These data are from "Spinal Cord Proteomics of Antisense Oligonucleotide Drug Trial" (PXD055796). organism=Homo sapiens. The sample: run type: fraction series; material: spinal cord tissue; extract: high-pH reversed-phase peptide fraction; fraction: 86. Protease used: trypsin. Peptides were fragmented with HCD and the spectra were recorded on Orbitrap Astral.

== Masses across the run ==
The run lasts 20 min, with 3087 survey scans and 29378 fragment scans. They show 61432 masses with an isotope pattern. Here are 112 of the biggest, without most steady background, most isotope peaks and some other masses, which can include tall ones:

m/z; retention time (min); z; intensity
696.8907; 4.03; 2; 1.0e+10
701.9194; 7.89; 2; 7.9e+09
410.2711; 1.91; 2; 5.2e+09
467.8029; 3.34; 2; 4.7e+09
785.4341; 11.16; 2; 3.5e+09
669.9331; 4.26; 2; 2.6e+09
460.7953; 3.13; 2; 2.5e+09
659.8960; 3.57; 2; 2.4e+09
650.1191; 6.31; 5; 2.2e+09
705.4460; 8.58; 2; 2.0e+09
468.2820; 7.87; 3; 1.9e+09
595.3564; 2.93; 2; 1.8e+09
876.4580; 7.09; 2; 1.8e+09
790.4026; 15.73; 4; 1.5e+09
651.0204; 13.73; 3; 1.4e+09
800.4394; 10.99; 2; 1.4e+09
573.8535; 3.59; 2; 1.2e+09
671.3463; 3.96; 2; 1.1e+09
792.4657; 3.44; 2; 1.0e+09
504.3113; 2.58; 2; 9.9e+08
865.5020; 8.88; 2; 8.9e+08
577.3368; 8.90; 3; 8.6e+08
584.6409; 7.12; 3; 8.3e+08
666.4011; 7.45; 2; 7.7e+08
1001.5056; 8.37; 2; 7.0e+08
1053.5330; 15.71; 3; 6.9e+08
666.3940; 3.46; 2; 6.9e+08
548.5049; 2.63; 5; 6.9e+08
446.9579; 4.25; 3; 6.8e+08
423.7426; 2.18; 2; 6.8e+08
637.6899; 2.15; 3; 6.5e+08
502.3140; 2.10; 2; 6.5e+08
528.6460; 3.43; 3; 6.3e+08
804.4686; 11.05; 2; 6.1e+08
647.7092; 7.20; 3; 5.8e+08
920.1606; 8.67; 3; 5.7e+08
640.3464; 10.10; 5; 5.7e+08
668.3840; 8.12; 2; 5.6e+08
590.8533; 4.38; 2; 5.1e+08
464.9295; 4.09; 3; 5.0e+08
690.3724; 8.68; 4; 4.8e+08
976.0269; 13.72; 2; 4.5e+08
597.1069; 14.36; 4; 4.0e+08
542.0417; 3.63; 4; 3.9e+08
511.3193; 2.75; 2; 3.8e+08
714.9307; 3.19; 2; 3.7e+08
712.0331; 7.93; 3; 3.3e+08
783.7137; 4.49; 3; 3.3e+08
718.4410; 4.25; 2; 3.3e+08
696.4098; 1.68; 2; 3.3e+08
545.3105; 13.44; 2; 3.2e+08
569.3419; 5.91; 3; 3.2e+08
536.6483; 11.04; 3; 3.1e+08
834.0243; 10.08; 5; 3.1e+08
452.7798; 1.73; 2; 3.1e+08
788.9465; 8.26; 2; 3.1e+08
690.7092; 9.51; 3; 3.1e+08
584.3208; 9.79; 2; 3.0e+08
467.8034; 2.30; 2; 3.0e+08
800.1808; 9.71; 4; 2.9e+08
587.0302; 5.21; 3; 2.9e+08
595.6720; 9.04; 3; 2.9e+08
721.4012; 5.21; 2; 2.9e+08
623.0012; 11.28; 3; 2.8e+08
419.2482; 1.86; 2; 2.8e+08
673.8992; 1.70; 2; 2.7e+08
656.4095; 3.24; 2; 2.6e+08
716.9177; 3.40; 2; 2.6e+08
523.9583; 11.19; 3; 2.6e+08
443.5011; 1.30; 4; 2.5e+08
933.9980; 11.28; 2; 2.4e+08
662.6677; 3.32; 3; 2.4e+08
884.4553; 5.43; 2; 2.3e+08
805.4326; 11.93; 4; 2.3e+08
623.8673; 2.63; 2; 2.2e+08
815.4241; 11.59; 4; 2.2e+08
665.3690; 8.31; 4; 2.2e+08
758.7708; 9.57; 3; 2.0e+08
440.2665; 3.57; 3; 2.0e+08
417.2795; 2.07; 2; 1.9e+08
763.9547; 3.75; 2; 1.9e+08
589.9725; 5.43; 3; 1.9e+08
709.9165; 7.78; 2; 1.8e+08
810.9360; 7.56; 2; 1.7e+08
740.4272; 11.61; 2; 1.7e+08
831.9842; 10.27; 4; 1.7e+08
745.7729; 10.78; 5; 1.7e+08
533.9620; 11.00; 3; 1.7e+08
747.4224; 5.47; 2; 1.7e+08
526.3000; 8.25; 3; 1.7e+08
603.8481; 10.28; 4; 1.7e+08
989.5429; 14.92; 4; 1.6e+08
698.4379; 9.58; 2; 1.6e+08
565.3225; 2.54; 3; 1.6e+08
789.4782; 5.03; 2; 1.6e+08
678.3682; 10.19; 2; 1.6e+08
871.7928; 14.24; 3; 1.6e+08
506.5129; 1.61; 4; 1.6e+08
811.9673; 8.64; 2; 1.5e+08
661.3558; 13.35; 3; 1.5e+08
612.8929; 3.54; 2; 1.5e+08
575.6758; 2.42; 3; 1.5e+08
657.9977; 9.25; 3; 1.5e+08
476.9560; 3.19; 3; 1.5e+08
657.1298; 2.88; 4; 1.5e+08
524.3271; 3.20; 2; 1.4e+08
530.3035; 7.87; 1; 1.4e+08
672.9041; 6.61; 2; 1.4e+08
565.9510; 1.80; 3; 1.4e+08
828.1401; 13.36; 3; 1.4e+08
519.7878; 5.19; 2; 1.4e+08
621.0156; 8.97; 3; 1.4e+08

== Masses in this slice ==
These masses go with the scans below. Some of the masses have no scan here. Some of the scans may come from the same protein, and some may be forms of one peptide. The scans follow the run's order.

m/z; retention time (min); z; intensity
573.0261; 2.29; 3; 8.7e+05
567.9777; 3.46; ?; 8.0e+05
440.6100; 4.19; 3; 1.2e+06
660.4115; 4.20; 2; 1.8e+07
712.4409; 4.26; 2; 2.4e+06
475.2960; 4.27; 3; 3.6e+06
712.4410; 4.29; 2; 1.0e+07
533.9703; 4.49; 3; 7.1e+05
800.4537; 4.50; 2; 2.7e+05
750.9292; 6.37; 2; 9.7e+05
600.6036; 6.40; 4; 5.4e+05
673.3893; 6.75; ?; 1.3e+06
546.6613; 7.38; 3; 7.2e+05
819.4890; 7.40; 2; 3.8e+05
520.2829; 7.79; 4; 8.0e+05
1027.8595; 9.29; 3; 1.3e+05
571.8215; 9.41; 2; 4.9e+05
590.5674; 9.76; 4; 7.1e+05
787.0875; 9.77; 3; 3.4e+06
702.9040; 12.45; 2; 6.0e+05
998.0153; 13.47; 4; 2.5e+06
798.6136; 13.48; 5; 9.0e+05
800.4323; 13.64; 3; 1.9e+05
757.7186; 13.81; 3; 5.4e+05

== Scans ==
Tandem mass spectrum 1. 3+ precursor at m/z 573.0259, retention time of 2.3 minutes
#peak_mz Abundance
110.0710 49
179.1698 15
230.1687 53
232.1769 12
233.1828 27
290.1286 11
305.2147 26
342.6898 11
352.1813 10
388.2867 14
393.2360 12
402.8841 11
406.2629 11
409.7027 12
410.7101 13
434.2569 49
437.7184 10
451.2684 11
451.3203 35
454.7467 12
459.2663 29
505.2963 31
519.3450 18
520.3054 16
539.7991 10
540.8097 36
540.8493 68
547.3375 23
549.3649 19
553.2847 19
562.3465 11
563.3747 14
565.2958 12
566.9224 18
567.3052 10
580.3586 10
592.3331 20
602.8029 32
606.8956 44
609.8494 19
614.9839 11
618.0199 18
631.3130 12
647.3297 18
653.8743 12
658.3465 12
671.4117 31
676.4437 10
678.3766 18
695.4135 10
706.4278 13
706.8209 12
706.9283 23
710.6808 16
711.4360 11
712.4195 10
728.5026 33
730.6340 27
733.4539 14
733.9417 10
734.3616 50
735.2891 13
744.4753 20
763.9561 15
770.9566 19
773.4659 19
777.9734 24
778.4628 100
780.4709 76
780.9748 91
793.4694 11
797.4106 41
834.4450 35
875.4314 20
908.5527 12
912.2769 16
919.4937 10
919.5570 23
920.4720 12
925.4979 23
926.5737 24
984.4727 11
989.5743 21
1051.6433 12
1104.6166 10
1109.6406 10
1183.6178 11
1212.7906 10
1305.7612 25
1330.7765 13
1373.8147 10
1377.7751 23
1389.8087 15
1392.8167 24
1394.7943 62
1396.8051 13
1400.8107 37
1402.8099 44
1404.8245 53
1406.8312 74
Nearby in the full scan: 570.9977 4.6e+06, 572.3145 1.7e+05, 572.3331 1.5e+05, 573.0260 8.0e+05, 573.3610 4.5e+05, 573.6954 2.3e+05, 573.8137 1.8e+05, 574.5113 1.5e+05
Identified fragments:
780.4709,y4
606.8956,y5^2
451.3203,y1
671.4117,y6^2
505.2963,b2
305.2147,whole tag
562.3465,y2-H2O
580.3586,y2
1212.7906,y5
ID: (+304.21)-AEK(+304.21)VTEK(+304.21) (30%) or (+304.21)-AEK(+304.21)SLEK(+304.21) (25%)
The evidence is split between these peptides.

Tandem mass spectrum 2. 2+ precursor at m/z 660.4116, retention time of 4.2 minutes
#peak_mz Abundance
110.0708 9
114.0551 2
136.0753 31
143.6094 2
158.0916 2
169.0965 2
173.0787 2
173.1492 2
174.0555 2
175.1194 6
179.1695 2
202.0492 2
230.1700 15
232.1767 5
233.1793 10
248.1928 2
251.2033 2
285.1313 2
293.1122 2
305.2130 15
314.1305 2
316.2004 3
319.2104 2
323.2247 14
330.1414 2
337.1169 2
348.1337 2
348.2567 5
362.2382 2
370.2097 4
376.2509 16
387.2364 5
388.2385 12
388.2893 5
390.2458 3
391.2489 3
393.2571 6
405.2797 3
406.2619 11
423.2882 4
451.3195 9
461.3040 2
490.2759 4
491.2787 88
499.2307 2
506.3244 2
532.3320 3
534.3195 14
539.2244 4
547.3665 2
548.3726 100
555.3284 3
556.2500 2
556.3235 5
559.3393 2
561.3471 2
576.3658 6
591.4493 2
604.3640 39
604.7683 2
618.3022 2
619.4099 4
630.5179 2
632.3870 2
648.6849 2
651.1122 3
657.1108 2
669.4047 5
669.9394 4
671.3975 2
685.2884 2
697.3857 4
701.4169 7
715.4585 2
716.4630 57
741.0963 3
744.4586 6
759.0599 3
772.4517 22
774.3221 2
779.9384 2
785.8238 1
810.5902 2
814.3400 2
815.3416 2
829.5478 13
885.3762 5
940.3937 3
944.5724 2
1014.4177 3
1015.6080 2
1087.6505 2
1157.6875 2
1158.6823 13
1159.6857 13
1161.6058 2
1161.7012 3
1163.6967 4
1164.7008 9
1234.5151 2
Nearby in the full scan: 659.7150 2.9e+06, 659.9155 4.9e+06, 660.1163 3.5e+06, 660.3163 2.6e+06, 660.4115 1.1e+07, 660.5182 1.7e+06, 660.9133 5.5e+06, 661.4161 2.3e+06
Identified fragments:
548.3726,y2
491.2787,b2
716.4630,y4
604.3640,b3
772.4517,b5
376.2509,b1
305.2130,whole tag
829.5478,y5
451.3195,y1
701.4169,b4
576.3658,a3
744.4586,a5
348.2567,a1
619.4099,y3
169.0965,int. PA
944.5724,y6
ID: (+304.21)-ADIPAPK(+304.21) (99%)
From: Alpha-aminoadipic semialdehyde dehydrogenase (ALDH7A1, P49419)

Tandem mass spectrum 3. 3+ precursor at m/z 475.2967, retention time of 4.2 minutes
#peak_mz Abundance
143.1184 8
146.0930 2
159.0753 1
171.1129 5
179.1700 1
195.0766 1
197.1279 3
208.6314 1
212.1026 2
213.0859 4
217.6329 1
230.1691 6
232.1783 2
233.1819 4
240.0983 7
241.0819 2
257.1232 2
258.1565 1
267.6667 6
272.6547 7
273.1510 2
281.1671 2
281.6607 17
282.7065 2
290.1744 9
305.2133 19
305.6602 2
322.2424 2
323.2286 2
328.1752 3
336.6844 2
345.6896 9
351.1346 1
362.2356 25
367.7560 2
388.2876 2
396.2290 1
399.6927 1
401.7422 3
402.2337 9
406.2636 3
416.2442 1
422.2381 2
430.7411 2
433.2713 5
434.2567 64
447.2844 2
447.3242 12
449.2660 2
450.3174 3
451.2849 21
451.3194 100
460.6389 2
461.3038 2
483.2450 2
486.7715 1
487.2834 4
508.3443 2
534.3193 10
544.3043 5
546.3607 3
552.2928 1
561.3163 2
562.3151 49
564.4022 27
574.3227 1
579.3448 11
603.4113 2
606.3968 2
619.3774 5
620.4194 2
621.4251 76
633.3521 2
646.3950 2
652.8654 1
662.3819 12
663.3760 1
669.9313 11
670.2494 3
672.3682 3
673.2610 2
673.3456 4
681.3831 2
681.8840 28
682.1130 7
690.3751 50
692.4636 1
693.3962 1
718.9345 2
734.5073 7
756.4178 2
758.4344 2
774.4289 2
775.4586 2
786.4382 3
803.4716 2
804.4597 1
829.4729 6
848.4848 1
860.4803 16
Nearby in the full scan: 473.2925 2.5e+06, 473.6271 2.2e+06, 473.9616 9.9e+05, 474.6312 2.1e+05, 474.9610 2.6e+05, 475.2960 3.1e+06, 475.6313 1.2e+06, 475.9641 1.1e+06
Identified fragments:
451.3194,y1
621.4251,y3
434.2567,b1
690.3751,b3
562.3151,b2
564.4022,y2
305.2133,whole tag
860.4803,b5
662.3819,a3
534.3193,a2
143.1184,int. LG-CO
734.5073,y4
544.3043,b2-H2O
171.1129,int. LG
673.3456,b3-NH3
786.4382,b4-NH3
672.3682,b3-H2O
406.2636,a1
282.7065,y2^2
257.1232,int. QQ
603.4113,y3-H2O
367.7560,y4^2
ID: (+304.21)-EQQLGLK(+304.21) (99%)
From: COP9 signalosome complex subunit 7a (COPS7A, Q9UBW8)

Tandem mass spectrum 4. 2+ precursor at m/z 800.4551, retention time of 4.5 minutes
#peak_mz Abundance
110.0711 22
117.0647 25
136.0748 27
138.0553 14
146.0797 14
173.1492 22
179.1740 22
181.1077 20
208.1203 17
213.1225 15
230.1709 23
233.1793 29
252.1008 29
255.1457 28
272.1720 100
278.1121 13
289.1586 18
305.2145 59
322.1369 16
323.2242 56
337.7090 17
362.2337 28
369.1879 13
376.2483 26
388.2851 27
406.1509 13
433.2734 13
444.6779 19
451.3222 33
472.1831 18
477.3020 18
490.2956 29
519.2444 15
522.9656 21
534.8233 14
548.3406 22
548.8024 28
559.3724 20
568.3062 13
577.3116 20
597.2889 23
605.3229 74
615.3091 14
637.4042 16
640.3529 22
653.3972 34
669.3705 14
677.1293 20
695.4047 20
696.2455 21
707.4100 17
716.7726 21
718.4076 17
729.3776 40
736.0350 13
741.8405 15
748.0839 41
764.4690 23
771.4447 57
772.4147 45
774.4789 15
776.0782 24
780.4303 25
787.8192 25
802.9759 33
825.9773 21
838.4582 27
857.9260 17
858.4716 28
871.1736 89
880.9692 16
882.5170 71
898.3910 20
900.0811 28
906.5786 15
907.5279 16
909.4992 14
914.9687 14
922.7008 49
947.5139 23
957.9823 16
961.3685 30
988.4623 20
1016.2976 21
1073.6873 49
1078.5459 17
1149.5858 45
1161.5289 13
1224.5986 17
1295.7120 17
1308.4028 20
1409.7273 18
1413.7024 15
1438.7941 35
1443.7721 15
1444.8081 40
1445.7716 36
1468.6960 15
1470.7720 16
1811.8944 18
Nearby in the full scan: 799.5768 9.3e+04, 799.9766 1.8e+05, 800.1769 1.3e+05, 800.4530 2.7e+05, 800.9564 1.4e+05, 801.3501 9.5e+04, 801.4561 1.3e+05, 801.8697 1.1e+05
Identified fragments:
605.3229,b4
882.5170,y6
305.2145,whole tag
1149.5858,b10
653.3972,y3
451.3222,y1
490.2956,b3
362.2337,b1
858.4716,b7-H2O
947.5139,b8
1078.5459,b9
707.4100,y4-NH3
718.4076,b5
ID: (+304.21)-GGADIGTAMAK(+304.21) (98%)
From: Alpha-aminoadipic semialdehyde dehydrogenase (ALDH7A1, P49419)

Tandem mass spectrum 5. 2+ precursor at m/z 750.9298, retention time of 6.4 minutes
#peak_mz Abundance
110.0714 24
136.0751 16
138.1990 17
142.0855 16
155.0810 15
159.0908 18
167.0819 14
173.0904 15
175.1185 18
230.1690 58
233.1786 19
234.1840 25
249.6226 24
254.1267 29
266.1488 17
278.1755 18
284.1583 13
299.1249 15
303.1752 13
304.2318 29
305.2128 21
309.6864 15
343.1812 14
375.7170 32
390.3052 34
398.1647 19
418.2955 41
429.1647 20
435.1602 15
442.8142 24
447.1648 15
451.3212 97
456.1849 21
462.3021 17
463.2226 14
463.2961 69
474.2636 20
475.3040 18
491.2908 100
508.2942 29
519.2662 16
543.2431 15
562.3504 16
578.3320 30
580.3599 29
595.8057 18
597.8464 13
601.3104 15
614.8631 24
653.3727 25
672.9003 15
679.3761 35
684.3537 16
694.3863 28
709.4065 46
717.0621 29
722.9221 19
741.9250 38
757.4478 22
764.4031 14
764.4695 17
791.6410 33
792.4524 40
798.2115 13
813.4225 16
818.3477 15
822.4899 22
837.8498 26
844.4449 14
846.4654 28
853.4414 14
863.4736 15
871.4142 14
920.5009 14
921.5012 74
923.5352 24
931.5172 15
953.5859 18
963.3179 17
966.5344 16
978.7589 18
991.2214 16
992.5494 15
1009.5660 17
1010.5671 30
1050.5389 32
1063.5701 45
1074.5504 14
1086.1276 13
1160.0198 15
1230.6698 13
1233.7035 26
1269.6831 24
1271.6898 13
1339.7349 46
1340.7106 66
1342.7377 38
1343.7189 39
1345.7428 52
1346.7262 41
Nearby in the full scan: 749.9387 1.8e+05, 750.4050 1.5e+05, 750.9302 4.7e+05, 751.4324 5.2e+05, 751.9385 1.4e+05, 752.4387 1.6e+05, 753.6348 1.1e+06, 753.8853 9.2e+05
Identified fragments:
491.2908,b1
451.3212,y1
921.5012,b5
463.2961,a1
709.4065,y3
792.4524,b4
741.9250,p-H2O^2
679.3761,b3
1050.5389,b6
578.3320,b2
1010.5671,y6
580.3599,y2
923.5352,y5
822.4899,y4
305.2128,whole tag
159.0908,imm W
562.3504,y2-H2O
992.5494,y6-H2O
ID: (+304.21)-WSTLEEK(+304.21) (99%)
From: Glutamate receptor 2 (GRIA2, P42262)

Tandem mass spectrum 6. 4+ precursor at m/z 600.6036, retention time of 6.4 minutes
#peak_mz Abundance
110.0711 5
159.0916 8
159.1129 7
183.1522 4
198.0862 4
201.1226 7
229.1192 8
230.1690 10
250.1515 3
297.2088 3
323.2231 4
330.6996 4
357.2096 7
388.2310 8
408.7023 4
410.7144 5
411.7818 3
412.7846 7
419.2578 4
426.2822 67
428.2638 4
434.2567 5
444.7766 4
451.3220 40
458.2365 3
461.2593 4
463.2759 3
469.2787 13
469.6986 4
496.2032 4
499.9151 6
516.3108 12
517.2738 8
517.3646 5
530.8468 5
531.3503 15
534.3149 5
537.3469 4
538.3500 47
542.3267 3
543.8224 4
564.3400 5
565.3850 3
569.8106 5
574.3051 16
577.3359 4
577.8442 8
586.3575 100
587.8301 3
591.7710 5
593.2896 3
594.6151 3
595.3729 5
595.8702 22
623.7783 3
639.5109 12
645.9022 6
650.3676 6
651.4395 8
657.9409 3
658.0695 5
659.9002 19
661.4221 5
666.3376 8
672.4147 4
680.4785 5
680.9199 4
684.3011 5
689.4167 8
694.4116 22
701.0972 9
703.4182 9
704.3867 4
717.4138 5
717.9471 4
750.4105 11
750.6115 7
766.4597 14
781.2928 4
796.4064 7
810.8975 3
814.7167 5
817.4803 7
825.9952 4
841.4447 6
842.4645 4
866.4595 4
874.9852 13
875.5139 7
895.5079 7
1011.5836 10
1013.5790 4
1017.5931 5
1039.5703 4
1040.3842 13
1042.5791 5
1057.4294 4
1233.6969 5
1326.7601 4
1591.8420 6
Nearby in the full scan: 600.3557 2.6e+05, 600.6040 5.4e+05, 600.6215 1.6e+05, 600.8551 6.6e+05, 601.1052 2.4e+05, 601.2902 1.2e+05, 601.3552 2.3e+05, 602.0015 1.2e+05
Identified fragments:
426.2822,b2^2
538.3500,y2
451.3220,y1
595.8702,b5^2
694.4116,b7-H2O^2
659.9002,b6^2
531.3503,b4^2
766.4597,y4
874.9852,b10^2
703.4182,b7^2
651.4395,y3
817.4803,b9^2
895.5079,y5
866.4595,b10-NH3^2
419.2578,b1
ID: (+304.21)-NK(+304.21)PLEQSVEDLSK(+304.21) (99%)
From: Formin-like protein 1 (FMNL1, O95466)

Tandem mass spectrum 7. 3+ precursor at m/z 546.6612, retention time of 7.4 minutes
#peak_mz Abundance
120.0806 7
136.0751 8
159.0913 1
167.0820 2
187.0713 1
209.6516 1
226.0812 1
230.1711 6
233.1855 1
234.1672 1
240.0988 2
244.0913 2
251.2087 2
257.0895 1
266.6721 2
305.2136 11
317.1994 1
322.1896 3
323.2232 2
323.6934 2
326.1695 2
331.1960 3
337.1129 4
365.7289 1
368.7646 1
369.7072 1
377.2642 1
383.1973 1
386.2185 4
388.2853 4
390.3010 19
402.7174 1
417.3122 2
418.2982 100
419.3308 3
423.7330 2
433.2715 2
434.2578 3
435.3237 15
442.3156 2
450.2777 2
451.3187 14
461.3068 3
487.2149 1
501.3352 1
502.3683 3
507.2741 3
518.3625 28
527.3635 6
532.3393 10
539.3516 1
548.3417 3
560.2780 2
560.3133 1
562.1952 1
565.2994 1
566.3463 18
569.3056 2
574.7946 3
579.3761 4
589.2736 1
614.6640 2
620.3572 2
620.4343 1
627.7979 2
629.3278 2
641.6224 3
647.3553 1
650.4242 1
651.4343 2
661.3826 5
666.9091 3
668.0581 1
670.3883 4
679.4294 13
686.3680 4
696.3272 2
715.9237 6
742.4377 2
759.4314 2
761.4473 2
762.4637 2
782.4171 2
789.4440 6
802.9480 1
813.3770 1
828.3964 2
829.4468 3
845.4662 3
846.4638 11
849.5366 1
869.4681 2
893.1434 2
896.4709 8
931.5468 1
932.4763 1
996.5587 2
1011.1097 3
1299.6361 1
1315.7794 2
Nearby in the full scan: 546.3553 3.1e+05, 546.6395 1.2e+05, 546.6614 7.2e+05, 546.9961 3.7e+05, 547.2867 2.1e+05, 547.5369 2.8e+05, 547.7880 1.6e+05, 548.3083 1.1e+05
Identified fragments:
418.2982,b1
390.3010,a1
566.3463,y2
451.3187,y1
679.4294,y3
846.4638,b5
305.2136,whole tag
532.3393,b2
789.4440,b4
661.3826,b3
761.4473,a4
244.0913,int. NE
226.0812,int. NE-H2O
849.5366,y5
ID: (+304.21)-LNEQGLLDK(+304.21) (99%)
From: Glutamate receptor 2 (GRIA2, P42262) (or a close relative)

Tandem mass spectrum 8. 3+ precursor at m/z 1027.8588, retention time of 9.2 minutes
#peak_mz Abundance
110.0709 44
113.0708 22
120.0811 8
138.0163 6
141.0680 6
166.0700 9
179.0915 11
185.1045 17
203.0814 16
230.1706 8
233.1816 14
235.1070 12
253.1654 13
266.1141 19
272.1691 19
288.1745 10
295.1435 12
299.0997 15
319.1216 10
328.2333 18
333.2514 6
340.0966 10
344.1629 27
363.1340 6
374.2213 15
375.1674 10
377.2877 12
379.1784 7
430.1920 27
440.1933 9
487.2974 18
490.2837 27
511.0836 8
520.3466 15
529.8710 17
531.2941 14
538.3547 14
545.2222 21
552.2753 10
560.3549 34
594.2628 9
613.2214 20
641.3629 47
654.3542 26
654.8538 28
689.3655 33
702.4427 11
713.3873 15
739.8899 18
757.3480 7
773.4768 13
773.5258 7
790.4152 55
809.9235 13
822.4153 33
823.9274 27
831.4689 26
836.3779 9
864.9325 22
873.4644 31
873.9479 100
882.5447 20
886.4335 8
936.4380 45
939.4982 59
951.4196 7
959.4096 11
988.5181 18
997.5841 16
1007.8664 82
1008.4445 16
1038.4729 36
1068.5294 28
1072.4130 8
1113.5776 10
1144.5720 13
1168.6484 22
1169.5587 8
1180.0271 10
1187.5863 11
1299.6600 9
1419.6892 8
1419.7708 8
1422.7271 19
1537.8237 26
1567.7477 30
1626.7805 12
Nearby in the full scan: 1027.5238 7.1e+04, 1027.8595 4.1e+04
Identified fragments:
939.4982,b15-H2O^2
110.0709,imm H
654.8538,b9^2+i
490.2837,b7-H2O^2
654.3542,b9^2
1422.7271,b10
272.1691,y2
988.5181,b16-NH3^2
997.5841,b7
773.4768,b5
702.4427,b4
120.0811,imm F
ID: (+304.21)-VINAAHSFYN(+0.98)GTTTLPISDEDRTPR at M+1 (40%)
From: GMP synthase [glutamine-hydrolyzing] (GMPS, P49915), if the peptide is right

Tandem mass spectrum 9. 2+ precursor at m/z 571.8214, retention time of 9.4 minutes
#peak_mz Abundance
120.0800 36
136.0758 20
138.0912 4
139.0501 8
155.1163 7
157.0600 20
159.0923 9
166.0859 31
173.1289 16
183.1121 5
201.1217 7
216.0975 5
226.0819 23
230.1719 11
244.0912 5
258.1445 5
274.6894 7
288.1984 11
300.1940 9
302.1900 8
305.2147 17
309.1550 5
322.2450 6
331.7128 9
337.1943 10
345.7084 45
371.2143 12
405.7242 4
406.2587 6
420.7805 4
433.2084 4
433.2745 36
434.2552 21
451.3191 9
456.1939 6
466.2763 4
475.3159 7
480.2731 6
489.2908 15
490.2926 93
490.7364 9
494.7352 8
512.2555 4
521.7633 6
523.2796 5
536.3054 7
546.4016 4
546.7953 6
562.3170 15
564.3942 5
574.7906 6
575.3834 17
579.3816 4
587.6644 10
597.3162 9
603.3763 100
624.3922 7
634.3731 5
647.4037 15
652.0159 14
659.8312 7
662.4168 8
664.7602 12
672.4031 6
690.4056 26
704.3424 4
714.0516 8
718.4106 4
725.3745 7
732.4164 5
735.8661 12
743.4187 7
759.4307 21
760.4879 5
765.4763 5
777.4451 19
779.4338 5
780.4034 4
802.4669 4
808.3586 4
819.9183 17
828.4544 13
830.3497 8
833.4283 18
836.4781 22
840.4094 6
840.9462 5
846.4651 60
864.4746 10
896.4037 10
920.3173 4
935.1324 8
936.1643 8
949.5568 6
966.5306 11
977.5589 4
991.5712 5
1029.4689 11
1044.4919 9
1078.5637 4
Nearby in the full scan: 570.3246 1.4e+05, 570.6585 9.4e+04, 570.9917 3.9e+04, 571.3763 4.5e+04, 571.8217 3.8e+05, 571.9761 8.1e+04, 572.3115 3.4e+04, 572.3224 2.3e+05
Identified fragments:
603.3763,b3
490.2926,b2
846.4651,b6-H2O
433.2745,b1
120.0800,imm F
166.0859,y1
690.4056,b4
836.4781,a6
759.4307,b5-H2O
777.4451,b5
575.3834,a3
305.2147,whole tag
864.4746,b6
662.4168,a4
672.4031,b4-H2O
949.5568,a7
258.1445,int. GLS
977.5589,b7
ID: (+304.21)-QGLSSSIF (99%)
From: Alpha-aminoadipic semialdehyde dehydrogenase (ALDH7A1, P49419)

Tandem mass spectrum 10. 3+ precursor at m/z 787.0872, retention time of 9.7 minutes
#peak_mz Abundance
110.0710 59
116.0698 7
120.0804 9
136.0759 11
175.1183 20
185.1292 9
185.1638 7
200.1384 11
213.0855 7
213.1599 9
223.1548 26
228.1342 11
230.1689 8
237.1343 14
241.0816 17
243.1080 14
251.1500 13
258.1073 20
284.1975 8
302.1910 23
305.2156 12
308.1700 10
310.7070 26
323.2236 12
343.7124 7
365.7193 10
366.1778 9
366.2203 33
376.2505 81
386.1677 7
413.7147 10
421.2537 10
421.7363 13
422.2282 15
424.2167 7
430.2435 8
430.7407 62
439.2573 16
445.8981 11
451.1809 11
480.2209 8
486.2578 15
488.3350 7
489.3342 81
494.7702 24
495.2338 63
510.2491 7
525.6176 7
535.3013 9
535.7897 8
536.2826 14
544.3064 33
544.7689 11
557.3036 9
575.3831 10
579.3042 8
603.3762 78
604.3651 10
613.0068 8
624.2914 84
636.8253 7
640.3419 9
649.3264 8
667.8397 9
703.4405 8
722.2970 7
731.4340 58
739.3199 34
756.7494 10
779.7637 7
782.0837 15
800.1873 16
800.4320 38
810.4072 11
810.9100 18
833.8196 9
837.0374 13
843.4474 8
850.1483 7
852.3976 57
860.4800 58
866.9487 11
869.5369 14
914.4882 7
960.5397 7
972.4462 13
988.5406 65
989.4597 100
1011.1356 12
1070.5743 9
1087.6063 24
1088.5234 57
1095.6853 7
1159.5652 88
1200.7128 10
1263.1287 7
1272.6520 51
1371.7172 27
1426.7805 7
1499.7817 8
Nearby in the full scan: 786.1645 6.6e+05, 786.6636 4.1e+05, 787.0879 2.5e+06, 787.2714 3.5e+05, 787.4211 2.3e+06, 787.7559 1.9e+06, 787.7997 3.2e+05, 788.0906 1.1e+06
Identified fragments:
989.4597,y8
1159.5652,y10
624.2914,y5
489.3342,b2
376.2505,b1
603.3762,b3
988.5406,b6
495.2338,y8^2
110.0710,imm H
860.4800,b5
731.4340,b4
1088.5234,y9
852.3976,y7
1272.6520,y11
739.3199,y6
1371.7172,y12
223.1548,int. HI-CO
1087.6063,b7
175.1183,y1
258.1073,int. QE
243.1080,int. NQ
237.1343,int. VH
251.1500,int. HI
305.2156,whole tag
200.1384,int. LN-CO
228.1342,int. LN
544.7689,y9^2
575.3831,a3
421.2537,int. IAVH
308.1700,int. AVH
213.1599,int. VI
185.1292,int. IA
366.1778,int. HID
1070.5743,b7-NH3
120.0804,imm F
843.4474,b5-NH3
480.2209,int. HIDN
284.1975,int. VIA
1499.7817,y13
703.4405,a4
960.5397,a6
636.8253,y11^2
185.1638,int. VI-CO
722.2970,y6-NH3
386.1677,int. QEQ
510.2491,y4
ID: (+304.21)-ALNQEQVIAVHIDNGFMR (99%)
From: GMP synthase [glutamine-hydrolyzing] (GMPS, P49915)

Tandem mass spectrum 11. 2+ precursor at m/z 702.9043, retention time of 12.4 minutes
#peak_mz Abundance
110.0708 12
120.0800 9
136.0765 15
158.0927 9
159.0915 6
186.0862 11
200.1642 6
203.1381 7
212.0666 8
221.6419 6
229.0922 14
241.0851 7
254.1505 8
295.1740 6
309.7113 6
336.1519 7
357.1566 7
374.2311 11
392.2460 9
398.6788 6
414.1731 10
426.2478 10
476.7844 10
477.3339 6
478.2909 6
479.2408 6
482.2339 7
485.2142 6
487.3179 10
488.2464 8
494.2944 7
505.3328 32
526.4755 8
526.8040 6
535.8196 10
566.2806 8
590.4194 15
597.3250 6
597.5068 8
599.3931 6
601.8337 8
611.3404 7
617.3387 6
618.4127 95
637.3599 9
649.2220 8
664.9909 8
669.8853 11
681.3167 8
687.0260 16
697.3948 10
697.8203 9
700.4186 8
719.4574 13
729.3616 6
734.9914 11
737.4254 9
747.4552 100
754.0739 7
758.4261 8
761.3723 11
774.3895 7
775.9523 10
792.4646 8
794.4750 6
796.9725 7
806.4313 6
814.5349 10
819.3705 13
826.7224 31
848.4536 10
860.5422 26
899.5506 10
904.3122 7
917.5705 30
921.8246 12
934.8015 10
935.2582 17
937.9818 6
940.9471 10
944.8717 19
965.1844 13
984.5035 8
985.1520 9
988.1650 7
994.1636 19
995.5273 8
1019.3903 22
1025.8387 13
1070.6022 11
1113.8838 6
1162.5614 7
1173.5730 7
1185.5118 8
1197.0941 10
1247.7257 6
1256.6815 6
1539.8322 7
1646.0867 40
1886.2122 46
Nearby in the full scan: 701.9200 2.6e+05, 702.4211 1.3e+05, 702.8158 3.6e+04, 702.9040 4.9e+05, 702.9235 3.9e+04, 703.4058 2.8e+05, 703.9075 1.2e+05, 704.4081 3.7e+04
Identified fragments:
747.4552,b4
618.4127,b3
505.3328,b2
917.5705,b6
860.5422,b5
590.4194,a3
229.0922,int. GGN
719.4574,a4
1070.6022,b8-H2O
487.3179,b2-H2O
899.5506,b6-H2O
392.2460,b1
488.2464,y5
203.1381,y2
477.3339,a2
1256.6815,b10-NH3
ID: (+304.21)-SLLELGGNNAI (99%)
From: Alpha-aminoadipic semialdehyde dehydrogenase (ALDH7A1, P49419)

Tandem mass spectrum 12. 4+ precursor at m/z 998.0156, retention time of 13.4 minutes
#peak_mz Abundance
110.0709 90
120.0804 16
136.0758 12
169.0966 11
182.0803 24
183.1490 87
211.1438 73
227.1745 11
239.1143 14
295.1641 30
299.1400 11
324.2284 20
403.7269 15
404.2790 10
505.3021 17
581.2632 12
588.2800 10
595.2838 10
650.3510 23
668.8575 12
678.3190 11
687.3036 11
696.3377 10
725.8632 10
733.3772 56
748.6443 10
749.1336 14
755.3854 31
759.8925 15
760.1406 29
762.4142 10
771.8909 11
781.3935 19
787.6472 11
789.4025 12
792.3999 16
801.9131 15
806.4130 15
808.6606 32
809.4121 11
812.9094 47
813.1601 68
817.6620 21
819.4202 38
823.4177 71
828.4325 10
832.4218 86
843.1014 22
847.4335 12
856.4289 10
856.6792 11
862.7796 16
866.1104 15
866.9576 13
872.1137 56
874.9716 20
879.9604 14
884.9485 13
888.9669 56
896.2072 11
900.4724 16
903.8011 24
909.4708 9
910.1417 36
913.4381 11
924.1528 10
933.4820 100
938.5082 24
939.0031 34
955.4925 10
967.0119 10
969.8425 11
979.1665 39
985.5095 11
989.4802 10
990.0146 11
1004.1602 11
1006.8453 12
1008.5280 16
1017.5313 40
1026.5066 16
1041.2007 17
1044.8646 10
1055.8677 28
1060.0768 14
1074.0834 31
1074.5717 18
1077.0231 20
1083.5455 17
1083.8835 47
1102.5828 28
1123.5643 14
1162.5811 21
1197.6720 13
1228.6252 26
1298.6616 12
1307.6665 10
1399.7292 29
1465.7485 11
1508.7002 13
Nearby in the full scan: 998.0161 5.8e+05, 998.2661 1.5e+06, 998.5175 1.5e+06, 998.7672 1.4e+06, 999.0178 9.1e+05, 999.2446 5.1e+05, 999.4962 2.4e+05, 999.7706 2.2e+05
Identified fragments:
933.4820,b24^3
110.0709,imm H
183.1490,int. PI-CO
832.4218,b12^2
211.1438,int. PI
823.4177,b12-H2O^2
872.1137,b22^3
733.3772,b10^2
888.9669,b13^2
1017.5313,b16^2
979.1665,b25^3
819.4202,b20^3
939.0031,b14^2+i
1074.0834,b17^2
295.1641,y2
1399.7292,b24^2
1102.5828,b18^2
1055.8677,b27^3
1228.6252,b20^2
938.5082,b14^2
182.0803,y1
650.3510,b3
843.1014,b21^3
324.2284,int. PIL
1074.5717,b7
505.3021,y4
120.0804,imm F
1008.5280,b16-H2O^2
403.7269,b4^2
239.1143,int. HT
879.9604,b13-H2O^2
136.0758,imm Y
1298.6616,b22-H2O^2
668.8575,b9^2
1465.7485,b10
227.1745,int. IL
169.0966,int. AP
1307.6665,b22^2
404.2790,b1
ID: (+304.21)-VMDRPGNYVEPTIVTGLGHDASIAHTETFAPILY (99%)
From: Alpha-aminoadipic semialdehyde dehydrogenase (ALDH7A1, P49419)

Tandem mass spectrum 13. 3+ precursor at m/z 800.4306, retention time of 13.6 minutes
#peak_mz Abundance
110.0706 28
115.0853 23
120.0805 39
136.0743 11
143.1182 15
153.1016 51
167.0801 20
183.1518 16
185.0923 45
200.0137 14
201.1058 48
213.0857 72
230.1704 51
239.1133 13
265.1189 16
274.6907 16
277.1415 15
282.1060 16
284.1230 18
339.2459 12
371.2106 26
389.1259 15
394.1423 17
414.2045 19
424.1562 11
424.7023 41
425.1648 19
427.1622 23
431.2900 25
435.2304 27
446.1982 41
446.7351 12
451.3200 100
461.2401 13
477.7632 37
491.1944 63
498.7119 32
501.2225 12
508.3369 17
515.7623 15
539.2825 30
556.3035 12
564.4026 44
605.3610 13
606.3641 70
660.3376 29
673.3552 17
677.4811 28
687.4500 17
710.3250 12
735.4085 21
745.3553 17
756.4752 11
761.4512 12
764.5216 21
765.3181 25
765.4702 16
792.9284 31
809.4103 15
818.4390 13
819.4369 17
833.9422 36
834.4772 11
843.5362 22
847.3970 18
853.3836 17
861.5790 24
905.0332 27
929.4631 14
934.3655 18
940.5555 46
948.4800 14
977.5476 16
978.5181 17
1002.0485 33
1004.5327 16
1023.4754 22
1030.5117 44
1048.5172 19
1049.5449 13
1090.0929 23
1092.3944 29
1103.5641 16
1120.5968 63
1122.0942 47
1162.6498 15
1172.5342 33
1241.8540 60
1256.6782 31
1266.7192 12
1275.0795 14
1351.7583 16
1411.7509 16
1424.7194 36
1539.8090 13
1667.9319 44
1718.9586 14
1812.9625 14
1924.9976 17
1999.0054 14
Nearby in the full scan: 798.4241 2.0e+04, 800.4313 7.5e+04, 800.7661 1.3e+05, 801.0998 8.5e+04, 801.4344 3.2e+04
Identified fragments:
451.3200,y1
606.3641,b2
564.4026,y2
1030.5117,b6-H2O
120.0805,imm F
677.4811,y3
431.2900,y5^2
861.5790,y5
764.5216,y4
1048.5172,b6
853.3836,b12-NH3^2
1351.7583,y9
515.7623,b6-H2O^2
929.4631,b5-H2O
818.4390,b4
339.2459,y3^2
ID: (+42.01)-MK(+304.21)PDETPMFDPSLLK(+304.21) (99%)
From: Glucosamine 6-phosphate N-acetyltransferase (GNPNAT1, Q96EK6)

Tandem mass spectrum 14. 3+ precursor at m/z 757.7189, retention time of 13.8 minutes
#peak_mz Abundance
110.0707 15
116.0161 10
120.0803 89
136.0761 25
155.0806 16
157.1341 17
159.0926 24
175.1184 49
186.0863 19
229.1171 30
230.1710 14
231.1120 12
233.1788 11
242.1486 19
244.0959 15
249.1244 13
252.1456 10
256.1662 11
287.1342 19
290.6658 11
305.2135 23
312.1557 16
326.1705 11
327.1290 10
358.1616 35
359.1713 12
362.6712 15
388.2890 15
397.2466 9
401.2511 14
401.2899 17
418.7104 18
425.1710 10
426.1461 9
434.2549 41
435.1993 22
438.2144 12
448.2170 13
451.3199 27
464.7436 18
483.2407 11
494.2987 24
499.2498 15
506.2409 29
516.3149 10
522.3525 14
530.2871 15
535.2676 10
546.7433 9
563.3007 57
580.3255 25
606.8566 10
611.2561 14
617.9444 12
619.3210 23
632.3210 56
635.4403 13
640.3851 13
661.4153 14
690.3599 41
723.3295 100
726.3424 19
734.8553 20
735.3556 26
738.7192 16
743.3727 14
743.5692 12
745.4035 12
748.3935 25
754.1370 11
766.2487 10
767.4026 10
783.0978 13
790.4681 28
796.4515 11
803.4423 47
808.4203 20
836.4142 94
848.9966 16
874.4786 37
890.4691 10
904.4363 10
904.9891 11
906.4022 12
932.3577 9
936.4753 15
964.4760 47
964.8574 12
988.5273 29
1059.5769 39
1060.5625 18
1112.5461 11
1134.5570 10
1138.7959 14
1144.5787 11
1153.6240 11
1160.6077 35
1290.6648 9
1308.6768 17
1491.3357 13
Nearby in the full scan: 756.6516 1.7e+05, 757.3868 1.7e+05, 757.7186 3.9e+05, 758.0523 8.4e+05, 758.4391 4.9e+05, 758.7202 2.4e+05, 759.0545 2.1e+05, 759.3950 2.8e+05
Identified fragments:
723.3295,b3
836.4142,b4
120.0803,imm F
563.3007,b2
175.1184,y1
803.4423,y7
964.4760,b5
434.2549,b1
690.3599,y6
1059.5769,y10
874.4786,y8
1160.6077,y11
988.5273,y9
506.2409,y4
619.3210,y5
305.2135,whole tag
435.1993,y3
808.4203,a4
287.1342,y2-NH3
530.2871,y10^2
936.4753,a5
448.2170,int. QFTA
256.1662,int. ALA
1290.6648,y12-NH3
ID: (+304.21)-EEC(+57.02)LQFTANALALAMER (99%)
From: Proteasome subunit beta type-6 (PSMB6, P28072)

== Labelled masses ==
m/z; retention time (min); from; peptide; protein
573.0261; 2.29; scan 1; (+304.21)-AEK(+304.21)VTEK(+304.21) (only a guess); -
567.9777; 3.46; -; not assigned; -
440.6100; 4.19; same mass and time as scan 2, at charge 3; (+304.21)-ADIPAPK(+304.21); ALDH7A1
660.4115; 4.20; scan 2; (+304.21)-ADIPAPK(+304.21); ALDH7A1
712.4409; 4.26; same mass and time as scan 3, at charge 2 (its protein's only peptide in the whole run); (+304.21)-EQQLGLK(+304.21); COPS7A (rests on one peptide)
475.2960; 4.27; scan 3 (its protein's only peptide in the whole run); (+304.21)-EQQLGLK(+304.21); COPS7A (rests on one peptide)
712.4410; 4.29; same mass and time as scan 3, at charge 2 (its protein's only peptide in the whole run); (+304.21)-EQQLGLK(+304.21); COPS7A (rests on one peptide)
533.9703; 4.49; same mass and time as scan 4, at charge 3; (+304.21)-GGADIGTAMAK(+304.21); ALDH7A1
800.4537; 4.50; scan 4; (+304.21)-GGADIGTAMAK(+304.21); ALDH7A1
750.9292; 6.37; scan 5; (+304.21)-WSTLEEK(+304.21); GRIA2
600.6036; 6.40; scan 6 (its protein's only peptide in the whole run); (+304.21)-NK(+304.21)PLEQSVEDLSK(+304.21); FMNL1 (rests on one peptide)
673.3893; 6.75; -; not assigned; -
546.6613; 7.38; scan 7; (+304.21)-LNEQGLLDK(+304.21); GRIA2 (or a close relative)
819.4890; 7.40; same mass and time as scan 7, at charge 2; (+304.21)-LNEQGLLDK(+304.21); GRIA2 (or a close relative)
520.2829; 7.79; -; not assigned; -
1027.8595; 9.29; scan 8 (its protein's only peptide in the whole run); (+304.21)-VINAAHSFYN(+0.98)GTTTLPISDEDRTPR at M+1 (only a guess); GMPS, if the peptide is right (rests on one peptide)
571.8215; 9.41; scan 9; (+304.21)-QGLSSSIF; ALDH7A1
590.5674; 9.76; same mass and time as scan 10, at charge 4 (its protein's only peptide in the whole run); (+304.21)-ALNQEQVIAVHIDNGFMR; GMPS (rests on one peptide)
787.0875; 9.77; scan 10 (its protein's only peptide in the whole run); (+304.21)-ALNQEQVIAVHIDNGFMR; GMPS (rests on one peptide)
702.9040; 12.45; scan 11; (+304.21)-SLLELGGNNAI; ALDH7A1
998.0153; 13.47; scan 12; (+304.21)-VMDRPGNYVEPTIVTGLGHDASIAHTETFAPILY; ALDH7A1
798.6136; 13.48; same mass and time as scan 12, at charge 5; (+304.21)-VMDRPGNYVEPTIVTGLGHDASIAHTETFAPILY; ALDH7A1
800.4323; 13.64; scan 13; (+42.01)-MK(+304.21)PDETPMFDPSLLK(+304.21); GNPNAT1
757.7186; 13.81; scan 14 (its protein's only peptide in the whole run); (+304.21)-EEC(+57.02)LQFTANALALAMER; PSMB6 (rests on one peptide)

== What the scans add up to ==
- Scans 2, 4, 9, 11 and 12: 5 peptides of Alpha-aminoadipic semialdehyde dehydrogenase (ALDH7A1, P49419). These scans cover residues 103-109, 253-263, 293-303, 401-434 and 453-460 of its 539 residues.
- Scans 5 and 7: 2 peptides of Glutamate receptor 2 (GRIA2, P42262). These scans cover residues 277-283 and 774-782 of its 883 residues. 1 of the peptides could also come from a close relative.